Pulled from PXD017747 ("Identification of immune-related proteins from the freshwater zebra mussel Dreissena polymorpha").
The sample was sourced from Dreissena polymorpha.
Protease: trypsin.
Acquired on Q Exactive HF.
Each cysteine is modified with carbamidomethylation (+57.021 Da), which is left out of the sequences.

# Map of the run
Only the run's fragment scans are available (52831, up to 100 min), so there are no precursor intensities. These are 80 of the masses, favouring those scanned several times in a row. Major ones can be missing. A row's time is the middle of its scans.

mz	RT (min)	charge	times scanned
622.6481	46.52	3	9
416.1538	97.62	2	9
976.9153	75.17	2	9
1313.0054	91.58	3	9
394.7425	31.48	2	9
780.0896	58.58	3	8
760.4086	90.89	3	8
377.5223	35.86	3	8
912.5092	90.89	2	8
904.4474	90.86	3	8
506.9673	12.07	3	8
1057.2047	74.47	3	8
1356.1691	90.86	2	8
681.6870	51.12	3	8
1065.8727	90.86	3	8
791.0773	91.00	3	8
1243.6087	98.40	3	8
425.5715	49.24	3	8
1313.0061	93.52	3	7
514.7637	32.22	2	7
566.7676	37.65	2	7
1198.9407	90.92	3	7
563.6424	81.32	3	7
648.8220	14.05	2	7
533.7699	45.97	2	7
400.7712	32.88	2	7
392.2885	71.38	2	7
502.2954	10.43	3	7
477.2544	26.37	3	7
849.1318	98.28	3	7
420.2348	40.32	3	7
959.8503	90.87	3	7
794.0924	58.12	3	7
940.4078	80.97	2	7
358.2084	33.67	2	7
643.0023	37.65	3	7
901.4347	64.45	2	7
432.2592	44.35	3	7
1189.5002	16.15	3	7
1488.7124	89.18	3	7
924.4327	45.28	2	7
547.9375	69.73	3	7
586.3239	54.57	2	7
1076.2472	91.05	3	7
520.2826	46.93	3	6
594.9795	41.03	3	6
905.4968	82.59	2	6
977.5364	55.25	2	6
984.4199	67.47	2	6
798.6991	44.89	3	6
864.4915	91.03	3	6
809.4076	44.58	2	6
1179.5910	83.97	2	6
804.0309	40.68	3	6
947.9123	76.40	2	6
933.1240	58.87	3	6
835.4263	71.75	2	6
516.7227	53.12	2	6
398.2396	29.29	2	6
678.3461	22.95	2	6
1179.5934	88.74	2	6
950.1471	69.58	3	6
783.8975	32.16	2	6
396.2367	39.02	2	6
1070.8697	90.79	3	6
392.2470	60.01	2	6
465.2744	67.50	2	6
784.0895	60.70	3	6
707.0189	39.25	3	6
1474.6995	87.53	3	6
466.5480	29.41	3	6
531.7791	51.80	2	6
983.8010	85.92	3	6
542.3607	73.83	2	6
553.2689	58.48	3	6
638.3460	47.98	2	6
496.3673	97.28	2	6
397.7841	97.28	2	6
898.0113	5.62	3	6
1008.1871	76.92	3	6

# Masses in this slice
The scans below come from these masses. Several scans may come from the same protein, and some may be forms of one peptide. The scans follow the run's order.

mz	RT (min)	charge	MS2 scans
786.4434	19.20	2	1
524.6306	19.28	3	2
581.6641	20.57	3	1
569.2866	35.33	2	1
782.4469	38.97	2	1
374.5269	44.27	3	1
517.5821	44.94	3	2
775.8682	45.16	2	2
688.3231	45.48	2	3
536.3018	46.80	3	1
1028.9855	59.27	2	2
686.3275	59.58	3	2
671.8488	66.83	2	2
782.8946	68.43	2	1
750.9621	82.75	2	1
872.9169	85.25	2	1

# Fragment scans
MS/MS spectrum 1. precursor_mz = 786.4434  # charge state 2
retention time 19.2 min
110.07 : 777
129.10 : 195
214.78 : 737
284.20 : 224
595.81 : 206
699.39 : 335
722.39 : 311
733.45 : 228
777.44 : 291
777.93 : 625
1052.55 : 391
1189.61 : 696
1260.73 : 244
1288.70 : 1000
Candidate peptides:
#1 GLIVHGRPSGGISGHK [probable]
Source protein: Malic enzyme NAD-binding domain-containing protein (DPMN_050874, A0A9D4CIQ5)
Marked peaks:
y11 1052.55
y12 1189.61
b3 284.20
b7 733.45
b14 1288.70
y1-H2O 129.10
precursor-H2O++ 777.44
precursor-NH3++ 777.93
Imm-H 110.07

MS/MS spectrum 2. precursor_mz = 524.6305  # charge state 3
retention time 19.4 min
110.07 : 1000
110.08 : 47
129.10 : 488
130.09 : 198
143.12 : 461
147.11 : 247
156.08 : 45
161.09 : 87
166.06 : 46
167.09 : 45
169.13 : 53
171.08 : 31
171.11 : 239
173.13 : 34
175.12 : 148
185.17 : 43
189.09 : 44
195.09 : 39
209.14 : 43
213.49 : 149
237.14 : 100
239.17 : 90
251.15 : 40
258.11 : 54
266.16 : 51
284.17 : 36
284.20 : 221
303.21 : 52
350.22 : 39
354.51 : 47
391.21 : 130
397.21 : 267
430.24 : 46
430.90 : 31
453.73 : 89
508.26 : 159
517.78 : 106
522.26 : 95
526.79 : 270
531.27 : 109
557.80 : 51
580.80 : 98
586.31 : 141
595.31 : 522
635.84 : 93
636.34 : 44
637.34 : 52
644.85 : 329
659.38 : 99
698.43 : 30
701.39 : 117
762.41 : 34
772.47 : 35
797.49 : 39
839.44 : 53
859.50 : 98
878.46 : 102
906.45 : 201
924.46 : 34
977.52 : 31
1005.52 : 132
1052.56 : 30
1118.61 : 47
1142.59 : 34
Candidate peptides:
#1 GLIVHGRPSGGISGHK [probable]
Source protein: Malic enzyme NAD-binding domain-containing protein (DPMN_050874, A0A9D4CIQ5)
Marked peaks:
y1 147.11
y9 839.44
y11 1052.56
y11++ 526.79
y12++ 595.31
y13+++ 430.24
y14++ 701.39
b2 171.11
b3 284.20
y1-H2O 129.10
y1-NH3 130.09
y2-H2O 266.16
y7-H2O 637.34
y11-H2O++ 517.78
y12-H2O++ 586.31
a2 143.12
int. HG-CO 167.09
int. HG 195.09
int. VH-CO 209.14
int. VH 237.14
int. IVH 350.22
Imm-H 110.07

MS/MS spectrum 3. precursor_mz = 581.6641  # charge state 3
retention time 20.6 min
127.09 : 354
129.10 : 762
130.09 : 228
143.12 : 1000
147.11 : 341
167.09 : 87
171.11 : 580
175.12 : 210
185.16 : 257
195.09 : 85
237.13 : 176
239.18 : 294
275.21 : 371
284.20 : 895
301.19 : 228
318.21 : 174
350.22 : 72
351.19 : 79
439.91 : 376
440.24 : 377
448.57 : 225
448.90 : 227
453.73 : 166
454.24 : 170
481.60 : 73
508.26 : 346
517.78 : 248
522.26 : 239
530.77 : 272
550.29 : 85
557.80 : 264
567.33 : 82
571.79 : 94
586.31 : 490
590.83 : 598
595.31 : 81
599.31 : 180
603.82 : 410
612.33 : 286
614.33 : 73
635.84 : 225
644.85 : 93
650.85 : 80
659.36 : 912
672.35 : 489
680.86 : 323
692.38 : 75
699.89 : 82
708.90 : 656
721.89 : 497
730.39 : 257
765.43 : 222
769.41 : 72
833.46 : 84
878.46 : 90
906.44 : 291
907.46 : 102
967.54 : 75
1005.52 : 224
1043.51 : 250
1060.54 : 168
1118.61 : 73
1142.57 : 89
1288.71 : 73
Candidate peptides:
#1 GLIVHGRPSGGISGHK(carb)K [unlikely]
Source protein: Malic enzyme NAD-binding domain-containing protein (DPMN_050874, A0A9D4CIQ5), if the peptide is right
Marked peaks:
y1 147.11
y2 318.21
y12++ 612.33
y13++ 680.86
y14++ 730.39
b2 171.11
b3 284.20
b14 1288.71
y1-H2O 129.10
y1-NH3 130.09
y2-NH3 301.19
y12-NH3++ 603.82
y13-NH3++ 672.35
y14-NH3++ 721.89
a2 143.12
int. IVH 350.22
int. HGR 351.19

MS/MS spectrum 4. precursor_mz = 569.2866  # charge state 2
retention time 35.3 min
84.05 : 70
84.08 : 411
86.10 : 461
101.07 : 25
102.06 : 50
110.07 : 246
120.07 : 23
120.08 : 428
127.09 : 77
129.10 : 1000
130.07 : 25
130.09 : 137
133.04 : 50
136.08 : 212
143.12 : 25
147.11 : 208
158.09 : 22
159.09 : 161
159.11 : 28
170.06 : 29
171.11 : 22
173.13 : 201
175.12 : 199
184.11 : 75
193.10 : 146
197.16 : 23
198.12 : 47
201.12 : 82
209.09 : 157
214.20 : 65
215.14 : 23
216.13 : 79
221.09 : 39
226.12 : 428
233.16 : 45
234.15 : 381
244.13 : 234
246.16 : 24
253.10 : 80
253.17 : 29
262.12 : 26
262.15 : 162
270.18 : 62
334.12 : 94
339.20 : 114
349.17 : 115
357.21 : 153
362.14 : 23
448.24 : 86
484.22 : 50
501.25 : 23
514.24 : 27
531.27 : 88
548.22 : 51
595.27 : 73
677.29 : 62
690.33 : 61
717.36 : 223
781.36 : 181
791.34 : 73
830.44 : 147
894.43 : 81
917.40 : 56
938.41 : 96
Candidate peptides:
#1 DKIWM(ox)VDSK [confident]
Source protein: Malic enzyme NAD-binding domain-containing protein (DPMN_050874, A0A9D4CIQ5)
Marked peaks:
y1 147.11
y2 234.15
y3 349.17
y4 448.24
y5 595.27
y6 781.36
y7 894.43
b2 244.13
b3 357.21
b5 690.33
y1-H2O 129.10
y1-NH3 130.09
y5-CH4SO 531.27
y6-CH4SO 717.36
y7-CH4SO 830.44
b2-H2O 226.12
b3-H2O 339.20
a2 216.13
int. M(ox)VD 362.14
int. WM(ox)VD 548.22
Imm-K-NH3 84.08
Imm-L/I 86.10
Imm-W 159.09

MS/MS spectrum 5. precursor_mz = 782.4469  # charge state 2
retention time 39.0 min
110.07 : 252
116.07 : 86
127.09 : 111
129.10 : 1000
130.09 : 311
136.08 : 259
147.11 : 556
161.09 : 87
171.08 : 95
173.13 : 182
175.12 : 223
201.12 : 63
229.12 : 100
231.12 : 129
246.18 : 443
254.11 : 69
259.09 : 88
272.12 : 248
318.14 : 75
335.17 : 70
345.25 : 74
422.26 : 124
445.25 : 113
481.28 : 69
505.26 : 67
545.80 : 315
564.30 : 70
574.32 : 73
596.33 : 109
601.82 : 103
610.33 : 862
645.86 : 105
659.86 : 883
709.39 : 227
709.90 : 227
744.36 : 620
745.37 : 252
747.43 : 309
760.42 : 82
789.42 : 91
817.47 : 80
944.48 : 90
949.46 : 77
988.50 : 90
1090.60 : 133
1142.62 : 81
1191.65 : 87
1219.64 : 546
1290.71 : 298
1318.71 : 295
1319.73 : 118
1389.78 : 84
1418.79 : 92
Candidate peptides:
#1 KHRPIDTLEEVVK [confident]
Source protein: Malic enzyme NAD-binding domain-containing protein (DPMN_050874, A0A9D4CIQ5)
Marked peaks:
y1 147.11
y2 246.18
y3 345.25
y7 817.47
y10 1142.62
b3 422.26
b6 747.43
b8++ 481.28
b9 1090.60
b9++ 545.80
b10 1219.64
b10++ 610.33
b11 1318.71
b11++ 659.86
b12++ 709.39
y1-H2O 129.10
y1-NH3 130.09
b10-NH3++ 601.82
a10 1191.65
a11 1290.71
int. ID-CO 201.12
int. ID 229.12
int. EE 259.09
Imm-H 110.07
b12++ M+1 709.90

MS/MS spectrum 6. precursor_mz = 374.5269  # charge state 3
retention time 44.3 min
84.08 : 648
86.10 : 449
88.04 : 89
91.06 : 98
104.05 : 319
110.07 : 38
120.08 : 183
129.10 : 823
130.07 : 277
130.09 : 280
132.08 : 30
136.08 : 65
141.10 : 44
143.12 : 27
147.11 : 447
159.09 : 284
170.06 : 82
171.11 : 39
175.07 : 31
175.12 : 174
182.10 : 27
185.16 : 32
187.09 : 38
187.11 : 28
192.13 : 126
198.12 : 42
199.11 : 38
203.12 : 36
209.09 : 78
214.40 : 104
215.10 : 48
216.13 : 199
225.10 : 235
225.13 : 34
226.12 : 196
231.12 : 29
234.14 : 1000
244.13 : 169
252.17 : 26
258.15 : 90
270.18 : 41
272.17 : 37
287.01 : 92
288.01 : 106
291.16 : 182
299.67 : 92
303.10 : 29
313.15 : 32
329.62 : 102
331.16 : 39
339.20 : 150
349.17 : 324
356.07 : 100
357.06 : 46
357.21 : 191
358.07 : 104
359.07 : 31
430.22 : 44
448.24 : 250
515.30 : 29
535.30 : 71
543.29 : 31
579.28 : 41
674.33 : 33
Compared with scan 4, this peptide measures about 16.00 Da lighter. Recurring here: scan 4's b2, b3, y1, y2, y3 and y4. Moved by the same mass: scan 4's b5 to 674.33, y5 to 579.28.
Candidate peptides:
#1 DKIWMVDSK [confident]
Source protein: Malic enzyme NAD-binding domain-containing protein (DPMN_050874, A0A9D4CIQ5)
Marked peaks:
y1 147.11
y2 234.14
y3 349.17
y4 448.24
y5 579.28
b2 244.13
b3 357.21
b4 543.29
b5 674.33
y1-H2O 129.10
y1-NH3 130.09
y3-H2O 331.16
b2-H2O 226.12
b3-H2O 339.20
a1 88.04
a2 216.13
a4 515.30
int. VD-CO 187.11
int. MV-CO 203.12
int. VD 215.10
int. MV 231.12
Imm-K-NH3 84.08
Imm-L/I 86.10
Imm-M 104.05
Imm-W 159.09

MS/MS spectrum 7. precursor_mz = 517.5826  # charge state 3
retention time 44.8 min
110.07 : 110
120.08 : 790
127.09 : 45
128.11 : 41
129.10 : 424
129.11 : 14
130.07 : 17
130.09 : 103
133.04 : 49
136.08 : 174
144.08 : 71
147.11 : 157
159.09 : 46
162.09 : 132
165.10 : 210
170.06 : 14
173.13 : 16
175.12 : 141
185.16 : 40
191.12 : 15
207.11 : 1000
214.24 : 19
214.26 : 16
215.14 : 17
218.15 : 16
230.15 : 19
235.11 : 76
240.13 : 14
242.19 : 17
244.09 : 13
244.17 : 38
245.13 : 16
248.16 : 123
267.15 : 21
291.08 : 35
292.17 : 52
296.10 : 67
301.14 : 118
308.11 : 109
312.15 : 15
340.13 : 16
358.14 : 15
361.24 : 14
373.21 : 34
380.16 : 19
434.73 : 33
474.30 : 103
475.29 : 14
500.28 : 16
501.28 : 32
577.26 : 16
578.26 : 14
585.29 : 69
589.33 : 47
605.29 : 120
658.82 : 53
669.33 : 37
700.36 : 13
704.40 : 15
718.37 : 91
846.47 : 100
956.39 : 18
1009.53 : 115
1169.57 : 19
Candidate peptides:
#1 SFFCYKENNLTK [confident]
Source protein: HSac2 domain-containing protein (DPMN_128953, A0A9D4H3U8)
Marked peaks:
y1 147.11
y2 248.16
y3 361.24
y4 475.29
y5 589.33
y6 718.37
y7 846.47
y8 1009.53
y9 1169.57
y9++ 585.29
y10++ 658.82
b2 235.11
y1-H2O 129.10
y1-NH3 130.09
y2-H2O 230.15
y6-H2O 700.36
a2 207.11
int. LT 215.14
int. EN 244.09
int. YK 292.17
int. FC 308.11
int. ENN-H2O 340.13
int. ENN 358.14
Imm-F 120.08
Imm-C(cam) 133.04
Imm-Y 136.08

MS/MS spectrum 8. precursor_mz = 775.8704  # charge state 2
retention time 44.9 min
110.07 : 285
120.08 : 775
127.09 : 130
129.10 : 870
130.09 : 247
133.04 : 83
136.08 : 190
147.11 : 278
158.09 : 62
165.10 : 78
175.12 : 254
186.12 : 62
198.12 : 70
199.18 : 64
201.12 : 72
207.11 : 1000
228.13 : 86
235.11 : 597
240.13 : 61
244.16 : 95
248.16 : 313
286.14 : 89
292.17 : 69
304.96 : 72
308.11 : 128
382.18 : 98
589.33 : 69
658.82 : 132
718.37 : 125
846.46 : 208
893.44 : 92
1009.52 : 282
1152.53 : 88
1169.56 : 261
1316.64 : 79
Same neutral mass as scan 7, in a different charge state and at about the same time. Shared peaks include that scan's y1, y2, y5, y6, y7, y8, y9 and y10++.
Candidate peptides:
#1 SFFCYKENNLTK [confident]
Source protein: HSac2 domain-containing protein (DPMN_128953, A0A9D4H3U8)
Marked peaks:
y1 147.11
y2 248.16
y5 589.33
y6 718.37
y7 846.46
y8 1009.52
y9 1169.56
y10 1316.64
y10++ 658.82
b2 235.11
b3 382.18
y1-H2O 129.10
y1-NH3 130.09
y9-NH3 1152.53
a2 207.11
int. NL 228.13
int. YK 292.17
int. FC 308.11
Imm-F 120.08
Imm-C(cam) 133.04
Imm-Y 136.08

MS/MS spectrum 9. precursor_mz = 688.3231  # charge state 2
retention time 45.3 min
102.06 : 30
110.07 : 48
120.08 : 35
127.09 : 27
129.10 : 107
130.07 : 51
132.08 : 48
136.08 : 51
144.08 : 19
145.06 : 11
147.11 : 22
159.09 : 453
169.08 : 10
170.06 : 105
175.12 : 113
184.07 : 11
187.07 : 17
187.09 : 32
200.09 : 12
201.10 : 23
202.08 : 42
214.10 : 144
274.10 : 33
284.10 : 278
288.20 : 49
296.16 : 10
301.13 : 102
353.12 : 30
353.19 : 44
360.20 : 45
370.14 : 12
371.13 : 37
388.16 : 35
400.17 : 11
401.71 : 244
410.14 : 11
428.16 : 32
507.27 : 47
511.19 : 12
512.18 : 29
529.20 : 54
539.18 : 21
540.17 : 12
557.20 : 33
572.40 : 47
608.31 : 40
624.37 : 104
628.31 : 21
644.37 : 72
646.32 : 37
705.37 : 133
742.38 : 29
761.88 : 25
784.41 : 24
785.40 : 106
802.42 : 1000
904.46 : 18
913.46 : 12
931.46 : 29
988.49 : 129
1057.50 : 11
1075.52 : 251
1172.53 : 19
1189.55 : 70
Candidate peptides:
#1 WNSGEPPTFGQR [confident]
Source protein: HSac2 domain-containing protein (DPMN_128953, A0A9D4H3U8)
Marked peaks:
y1 175.12
y3 360.20
y4 507.27
y5 608.31
y6 705.37
y6++ 353.19
y7 802.42
y7++ 401.71
y8 931.46
y9 988.49
y10 1075.52
y11 1189.55
b2 301.13
b3 388.16
y7-H2O 784.41
y7-NH3 785.40
y8-H2O 913.46
y10-H2O 1057.50
y11-NH3 1172.53
b2-NH3 284.10
b3-NH3 371.13
b4-NH3 428.16
b5-NH3 557.20
int. SG 145.06
int. GE 187.07
int. NS 202.08
int. SGE 274.10
int. PPT 296.16
int. PPTFGQ 628.31
Imm-E 102.06
Imm-F 120.08
Imm-W 159.09

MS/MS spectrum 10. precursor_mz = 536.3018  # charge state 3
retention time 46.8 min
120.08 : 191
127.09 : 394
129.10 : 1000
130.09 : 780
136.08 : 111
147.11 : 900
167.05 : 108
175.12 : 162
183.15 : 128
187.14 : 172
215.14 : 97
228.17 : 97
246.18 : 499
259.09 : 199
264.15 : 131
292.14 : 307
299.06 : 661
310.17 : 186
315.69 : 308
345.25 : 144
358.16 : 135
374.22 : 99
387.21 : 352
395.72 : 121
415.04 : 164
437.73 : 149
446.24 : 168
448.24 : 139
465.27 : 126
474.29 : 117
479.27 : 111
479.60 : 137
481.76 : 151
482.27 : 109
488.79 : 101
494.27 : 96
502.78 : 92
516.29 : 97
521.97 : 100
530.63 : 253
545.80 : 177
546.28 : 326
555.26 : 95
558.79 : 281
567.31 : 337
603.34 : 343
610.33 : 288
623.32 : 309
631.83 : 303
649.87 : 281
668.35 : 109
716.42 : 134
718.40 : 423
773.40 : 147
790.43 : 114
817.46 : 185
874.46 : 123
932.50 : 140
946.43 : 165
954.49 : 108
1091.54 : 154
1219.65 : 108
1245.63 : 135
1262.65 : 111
Against scan 5, the neutral mass is about 43.00 Da heavier. Recurring here: that scan's y1, y2, y3 and y7. Moved by the same mass, divided by the ion's charge: that scan's b3 to 465.27, b6 to 790.43, b8++ to 502.78, b9++ to 567.31, b10 to 1262.65.
Candidate peptides:
#1 (carb)-KHRPIDTLEEVVK [likely]
#2 K(carb)HRPIDTLEEVVK [unlikely]
Source protein: Malic enzyme NAD-binding domain-containing protein (DPMN_050874, A0A9D4CIQ5)
Marked peaks (top candidate):
y1 147.11
y2 246.18
y3 345.25
y4 474.29
y5 603.34
y6 716.42
y7 817.46
y8 932.50
y11++ 649.87
y12++ 718.40
y12+++ 479.27
b3 465.27
b6 790.43
b6++ 395.72
b7++ 446.24
b8++ 502.78
b9++ 567.31
b10 1262.65
b10++ 631.83
y1-H2O 129.10
y1-NH3 130.09
y2-H2O 228.17
b2-NH3 292.14
b3-NH3 448.24
b6-NH3 773.40
b6-NH3++ 387.21
b7-NH3 874.46
b7-NH3++ 437.73
b8-NH3++ 494.27
b9-NH3++ 558.79
b10-NH3 1245.63
b10-NH3++ 623.32
precursor-NH3+++ 530.63
int. TL-CO 187.14
int. TL 215.14
int. EE 259.09
int. EEV 358.16
int. RPID 482.27
y12+++ M+1 479.60

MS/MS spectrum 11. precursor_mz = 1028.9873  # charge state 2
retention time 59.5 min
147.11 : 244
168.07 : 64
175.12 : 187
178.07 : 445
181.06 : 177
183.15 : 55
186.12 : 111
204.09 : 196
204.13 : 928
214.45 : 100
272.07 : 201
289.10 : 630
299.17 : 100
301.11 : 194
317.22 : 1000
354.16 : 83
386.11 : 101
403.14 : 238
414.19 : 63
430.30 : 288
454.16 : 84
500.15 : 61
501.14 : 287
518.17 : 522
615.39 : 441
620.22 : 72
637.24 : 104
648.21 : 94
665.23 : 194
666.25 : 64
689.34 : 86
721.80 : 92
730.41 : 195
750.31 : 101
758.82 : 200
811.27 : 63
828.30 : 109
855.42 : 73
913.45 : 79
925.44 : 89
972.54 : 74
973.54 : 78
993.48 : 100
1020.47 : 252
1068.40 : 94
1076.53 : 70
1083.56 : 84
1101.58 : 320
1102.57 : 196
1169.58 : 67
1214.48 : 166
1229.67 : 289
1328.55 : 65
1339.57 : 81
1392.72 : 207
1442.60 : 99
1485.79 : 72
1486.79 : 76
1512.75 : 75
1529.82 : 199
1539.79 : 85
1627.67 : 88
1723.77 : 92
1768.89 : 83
Candidate peptides:
#1 CQNDFYKEELDGQILGK [confident]
Source protein: HSac2 domain-containing protein (DPMN_128953, A0A9D4H3U8)
Marked peaks:
y1 147.11
y2 204.13
y3 317.22
y4 430.30
y6 615.39
y7 730.41
y9 972.54
y10 1101.58
y11 1229.67
y12 1392.72
y13 1539.79
y15 1768.89
b2 289.10
b3 403.14
b4 518.17
b5 665.23
b6 828.30
b9 1214.48
b11 1442.60
b11++ 721.80
b12++ 750.31
b13 1627.67
y2-H2O 186.12
y10-H2O 1083.56
b2-NH3 272.07
b3-NH3 386.11
b4-NH3 501.14
b5-NH3 648.21
b6-NH3 811.27
b8-NH3 1068.40
a5 637.24
precursor-NH3++ 1020.47
int. GQI 299.17
int. DGQ 301.11
int. LDGQ 414.19
y9 M+1 973.54

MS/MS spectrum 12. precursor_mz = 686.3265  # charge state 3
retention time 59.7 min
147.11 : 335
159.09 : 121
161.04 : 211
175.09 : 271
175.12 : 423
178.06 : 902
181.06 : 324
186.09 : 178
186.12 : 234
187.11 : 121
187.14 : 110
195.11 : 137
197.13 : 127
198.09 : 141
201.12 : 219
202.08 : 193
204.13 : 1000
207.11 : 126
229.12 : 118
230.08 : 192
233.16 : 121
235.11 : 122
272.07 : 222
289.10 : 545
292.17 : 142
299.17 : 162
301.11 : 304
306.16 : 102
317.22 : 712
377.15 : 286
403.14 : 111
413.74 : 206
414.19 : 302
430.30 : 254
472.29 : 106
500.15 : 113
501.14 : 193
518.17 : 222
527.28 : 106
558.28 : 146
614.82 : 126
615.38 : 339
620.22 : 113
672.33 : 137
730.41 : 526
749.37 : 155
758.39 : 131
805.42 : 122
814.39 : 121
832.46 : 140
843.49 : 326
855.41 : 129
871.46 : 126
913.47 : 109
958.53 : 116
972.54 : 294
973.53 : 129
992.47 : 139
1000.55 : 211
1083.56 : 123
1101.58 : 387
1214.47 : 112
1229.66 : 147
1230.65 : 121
The same neutral mass as scan 11, at another charge and at about the same time. Recurring here: scan 11's y2, y3, y4, y6, y7, y9, y10 and y11.
Candidate peptides:
#1 CQNDFYKEELDGQILGK [confident]
Source protein: HSac2 domain-containing protein (DPMN_128953, A0A9D4H3U8)
Marked peaks:
y1 147.11
y2 204.13
y3 317.22
y4 430.30
y6 615.38
y7 730.41
y8 843.49
y9 972.54
y10 1101.58
y11 1229.66
b2 289.10
b3 403.14
b4 518.17
b9 1214.47
y2-H2O 186.12
y2-NH3 187.11
y8-NH3++ 413.74
y10-H2O 1083.56
b2-NH3 272.07
b4-H2O 500.15
b4-NH3 501.14
int. GQ 186.09
int. LD-CO 201.12
int. ND-CO 202.08
int. LD 229.12
int. ND 230.08
int. YK 292.17
int. GQI 299.17
int. DGQ 301.11
int. NDF 377.15

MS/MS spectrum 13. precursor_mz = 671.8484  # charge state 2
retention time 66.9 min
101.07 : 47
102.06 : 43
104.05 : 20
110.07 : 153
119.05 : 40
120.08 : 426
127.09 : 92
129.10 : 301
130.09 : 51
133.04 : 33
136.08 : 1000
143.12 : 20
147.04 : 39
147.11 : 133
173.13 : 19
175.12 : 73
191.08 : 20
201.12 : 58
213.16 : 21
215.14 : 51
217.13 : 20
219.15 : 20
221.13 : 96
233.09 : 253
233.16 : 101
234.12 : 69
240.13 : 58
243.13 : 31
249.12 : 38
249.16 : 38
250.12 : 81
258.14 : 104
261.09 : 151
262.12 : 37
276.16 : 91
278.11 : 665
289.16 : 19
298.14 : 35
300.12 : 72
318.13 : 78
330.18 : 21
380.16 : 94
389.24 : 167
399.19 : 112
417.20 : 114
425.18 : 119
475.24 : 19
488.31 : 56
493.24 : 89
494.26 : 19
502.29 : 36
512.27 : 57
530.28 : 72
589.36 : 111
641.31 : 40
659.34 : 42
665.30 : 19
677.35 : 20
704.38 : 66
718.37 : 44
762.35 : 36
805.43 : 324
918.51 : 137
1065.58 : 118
Candidate peptides:
#1 YNFITDTVIEK [confident]
Source protein: HSac2 domain-containing protein (DPMN_128953, A0A9D4H3U8)
Marked peaks:
y1 147.11
y2 276.16
y3 389.24
y4 488.31
y5 589.36
y6 704.38
y7 805.43
y8 918.51
y9 1065.58
b2 278.11
b3 425.18
y1-H2O 129.10
y1-NH3 130.09
y2-H2O 258.14
b2-NH3 261.09
a2 250.12
int. TV-CO 173.13
int. TV 201.12
int. VI 213.16
int. IT 215.14
int. NF-CO 234.12
int. IE 243.13
int. NF 262.12
int. TDT-H2O 300.12
int. TDT 318.13
int. TDTV 417.20
Imm-E 102.06
Imm-F 120.08
Imm-Y 136.08

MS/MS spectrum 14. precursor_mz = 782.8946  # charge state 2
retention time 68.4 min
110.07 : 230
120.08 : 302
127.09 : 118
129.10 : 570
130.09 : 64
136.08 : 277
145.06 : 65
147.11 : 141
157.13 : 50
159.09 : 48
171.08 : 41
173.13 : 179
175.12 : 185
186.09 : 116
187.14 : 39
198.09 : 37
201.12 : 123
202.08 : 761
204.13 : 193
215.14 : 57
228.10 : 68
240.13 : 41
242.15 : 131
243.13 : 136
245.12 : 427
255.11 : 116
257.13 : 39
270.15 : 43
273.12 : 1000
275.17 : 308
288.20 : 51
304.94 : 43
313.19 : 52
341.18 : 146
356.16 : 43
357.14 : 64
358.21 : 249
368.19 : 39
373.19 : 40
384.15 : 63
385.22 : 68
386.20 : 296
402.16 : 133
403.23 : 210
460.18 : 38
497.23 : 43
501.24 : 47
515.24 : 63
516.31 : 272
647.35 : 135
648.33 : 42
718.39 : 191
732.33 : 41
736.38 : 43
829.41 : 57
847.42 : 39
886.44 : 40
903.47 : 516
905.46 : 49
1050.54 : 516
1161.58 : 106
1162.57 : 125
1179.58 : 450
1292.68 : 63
Candidate peptides:
#1 SGGAIEFGQAMLQAGK [confident]
Source protein: GRAM domain-containing protein (DPMN_032363, A0A9D4M4V3)
Marked peaks:
y1 147.11
y2 204.13
y3 275.17
y4 403.23
y5 516.31
y6 647.35
y7 718.39
y9 903.47
y10 1050.54
y11 1179.58
b2 145.06
b3 202.08
b4 273.12
b5 386.20
b12 1162.57
y1-H2O 129.10
y1-NH3 130.09
y4-H2O 385.22
y9-NH3 886.44
b4-H2O 255.11
b5-H2O 368.19
b6-H2O 497.23
a4 245.12
a5 358.21
int. GQ 186.09
int. IE-CO 215.14
int. LQ 242.15
int. IE 243.13
int. GQA 257.13
int. LQA 313.19
int. MLQ 373.19
Imm-F 120.08

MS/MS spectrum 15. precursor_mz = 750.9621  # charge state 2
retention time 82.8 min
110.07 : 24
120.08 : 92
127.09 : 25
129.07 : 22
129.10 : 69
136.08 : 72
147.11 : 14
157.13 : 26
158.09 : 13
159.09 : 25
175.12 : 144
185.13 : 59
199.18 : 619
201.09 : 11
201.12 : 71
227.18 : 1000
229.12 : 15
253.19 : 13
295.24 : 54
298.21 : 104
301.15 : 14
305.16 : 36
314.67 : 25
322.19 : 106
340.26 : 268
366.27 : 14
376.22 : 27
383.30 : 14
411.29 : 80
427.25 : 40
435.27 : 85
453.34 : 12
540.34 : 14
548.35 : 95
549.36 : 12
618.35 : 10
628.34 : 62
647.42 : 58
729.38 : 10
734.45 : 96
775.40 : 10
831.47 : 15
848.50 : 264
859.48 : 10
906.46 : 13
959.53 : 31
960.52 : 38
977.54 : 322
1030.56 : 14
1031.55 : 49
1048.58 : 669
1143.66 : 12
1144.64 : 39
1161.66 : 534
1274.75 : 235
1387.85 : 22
Candidate peptides:
#1 ILILAENSVLIFR [confident]
Source protein: HSac2 domain-containing protein (DPMN_128953, A0A9D4H3U8)
Marked peaks:
y1 175.12
y2 322.19
y3 435.27
y4 548.35
y5 647.42
y6 734.45
y7 848.50
y8 977.54
y9 1048.58
y10 1161.66
y11 1274.75
b2 227.18
b3 340.26
b4 453.34
y1-NH3 158.09
y2-NH3 305.16
y7-NH3 831.47
y8-H2O 959.53
y8-NH3 960.52
y9-H2O 1030.56
y9-NH3 1031.55
y10-H2O 1143.66
y10-NH3 1144.64
a2 199.18
int. LA-CO 157.13
int. LA 185.13
int. AE 201.09
int. ILA 298.21
int. NSV 301.15
int. LILA 411.29
int. ILAE 427.25
Imm-F 120.08

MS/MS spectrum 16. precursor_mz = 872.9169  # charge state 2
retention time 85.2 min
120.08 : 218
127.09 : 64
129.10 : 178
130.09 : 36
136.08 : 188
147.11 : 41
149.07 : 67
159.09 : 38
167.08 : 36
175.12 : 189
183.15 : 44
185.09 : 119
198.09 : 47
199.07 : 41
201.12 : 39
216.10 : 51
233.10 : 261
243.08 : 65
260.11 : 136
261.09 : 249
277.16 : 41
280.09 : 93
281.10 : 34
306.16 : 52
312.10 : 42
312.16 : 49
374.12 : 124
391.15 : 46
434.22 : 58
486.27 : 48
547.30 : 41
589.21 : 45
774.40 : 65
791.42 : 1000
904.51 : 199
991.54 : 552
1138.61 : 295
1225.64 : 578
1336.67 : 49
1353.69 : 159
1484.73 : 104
Candidate peptides:
#1 EMMQSFSLPFLQMR [confident]
Source protein: GRAM domain-containing protein (DPMN_032363, A0A9D4M4V3)
Marked peaks:
y1 175.12
y2 306.16
y3 434.22
y4 547.30
y6 791.42
y7 904.51
y8 991.54
y9 1138.61
y10 1225.64
y11 1353.69
y12 1484.73
b2 261.09
y6-NH3 774.40
y11-NH3 1336.67
b2-H2O 243.08
b3-H2O 374.12
b5-H2O 589.21
a2 233.10
int. QS-H2O 198.09
int. SL 201.12
int. QS 216.10
int. MQ 260.11
int. MMQ 391.15
int. PFLQ 486.27
Imm-F 120.08

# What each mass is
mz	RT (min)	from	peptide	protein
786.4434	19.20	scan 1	GLIVHGRPSGGISGHK	Malic enzyme NAD-binding domain-containing protein (A0A9D4CIQ5)
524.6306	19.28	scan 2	GLIVHGRPSGGISGHK	Malic enzyme NAD-binding domain-containing protein (A0A9D4CIQ5)
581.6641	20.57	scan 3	GLIVHGRPSGGISGHK(carb)K (only a guess)	Malic enzyme NAD-binding domain-containing protein (A0A9D4CIQ5), if the peptide is right
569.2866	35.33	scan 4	DKIWM(ox)VDSK	Malic enzyme NAD-binding domain-containing protein (A0A9D4CIQ5)
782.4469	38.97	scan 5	KHRPIDTLEEVVK	Malic enzyme NAD-binding domain-containing protein (A0A9D4CIQ5)
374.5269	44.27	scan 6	DKIWMVDSK	Malic enzyme NAD-binding domain-containing protein (A0A9D4CIQ5)
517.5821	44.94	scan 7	SFFCYKENNLTK	HSac2 domain-containing protein (A0A9D4H3U8)
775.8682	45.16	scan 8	SFFCYKENNLTK	HSac2 domain-containing protein (A0A9D4H3U8)
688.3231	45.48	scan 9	WNSGEPPTFGQR	HSac2 domain-containing protein (A0A9D4H3U8)
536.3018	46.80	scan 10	(carb)-KHRPIDTLEEVVK (site uncertain)	Malic enzyme NAD-binding domain-containing protein (A0A9D4CIQ5)
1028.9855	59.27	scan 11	CQNDFYKEELDGQILGK	HSac2 domain-containing protein (A0A9D4H3U8)
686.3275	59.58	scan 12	CQNDFYKEELDGQILGK	HSac2 domain-containing protein (A0A9D4H3U8)
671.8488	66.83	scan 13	YNFITDTVIEK	HSac2 domain-containing protein (A0A9D4H3U8)
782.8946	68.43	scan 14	SGGAIEFGQAMLQAGK	GRAM domain-containing protein (A0A9D4M4V3)
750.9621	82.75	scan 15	ILILAENSVLIFR	HSac2 domain-containing protein (A0A9D4H3U8)
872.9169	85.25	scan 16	EMMQSFSLPFLQMR	GRAM domain-containing protein (A0A9D4M4V3)

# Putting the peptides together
- Scans 1, 2, 4, 5, 6 and 10: 3 peptides of Malic enzyme NAD-binding domain-containing protein (DPMN_050874, A0A9D4CIQ5). These scans cover residues 13-37 and 43-55 of its 70 residues. Scan 3 may belong here too.
- Scans 7, 8, 9, 11, 12, 13 and 15: 5 peptides of HSac2 domain-containing protein (DPMN_128953, A0A9D4H3U8). These scans cover residues 93-104, 109-125, 141-164 and 204-215 of its 307 residues.
- Scans 14 and 16: 2 peptides of GRAM domain-containing protein (DPMN_032363, A0A9D4M4V3). These scans cover residues 63-76 and 114-129 of its 253 residues.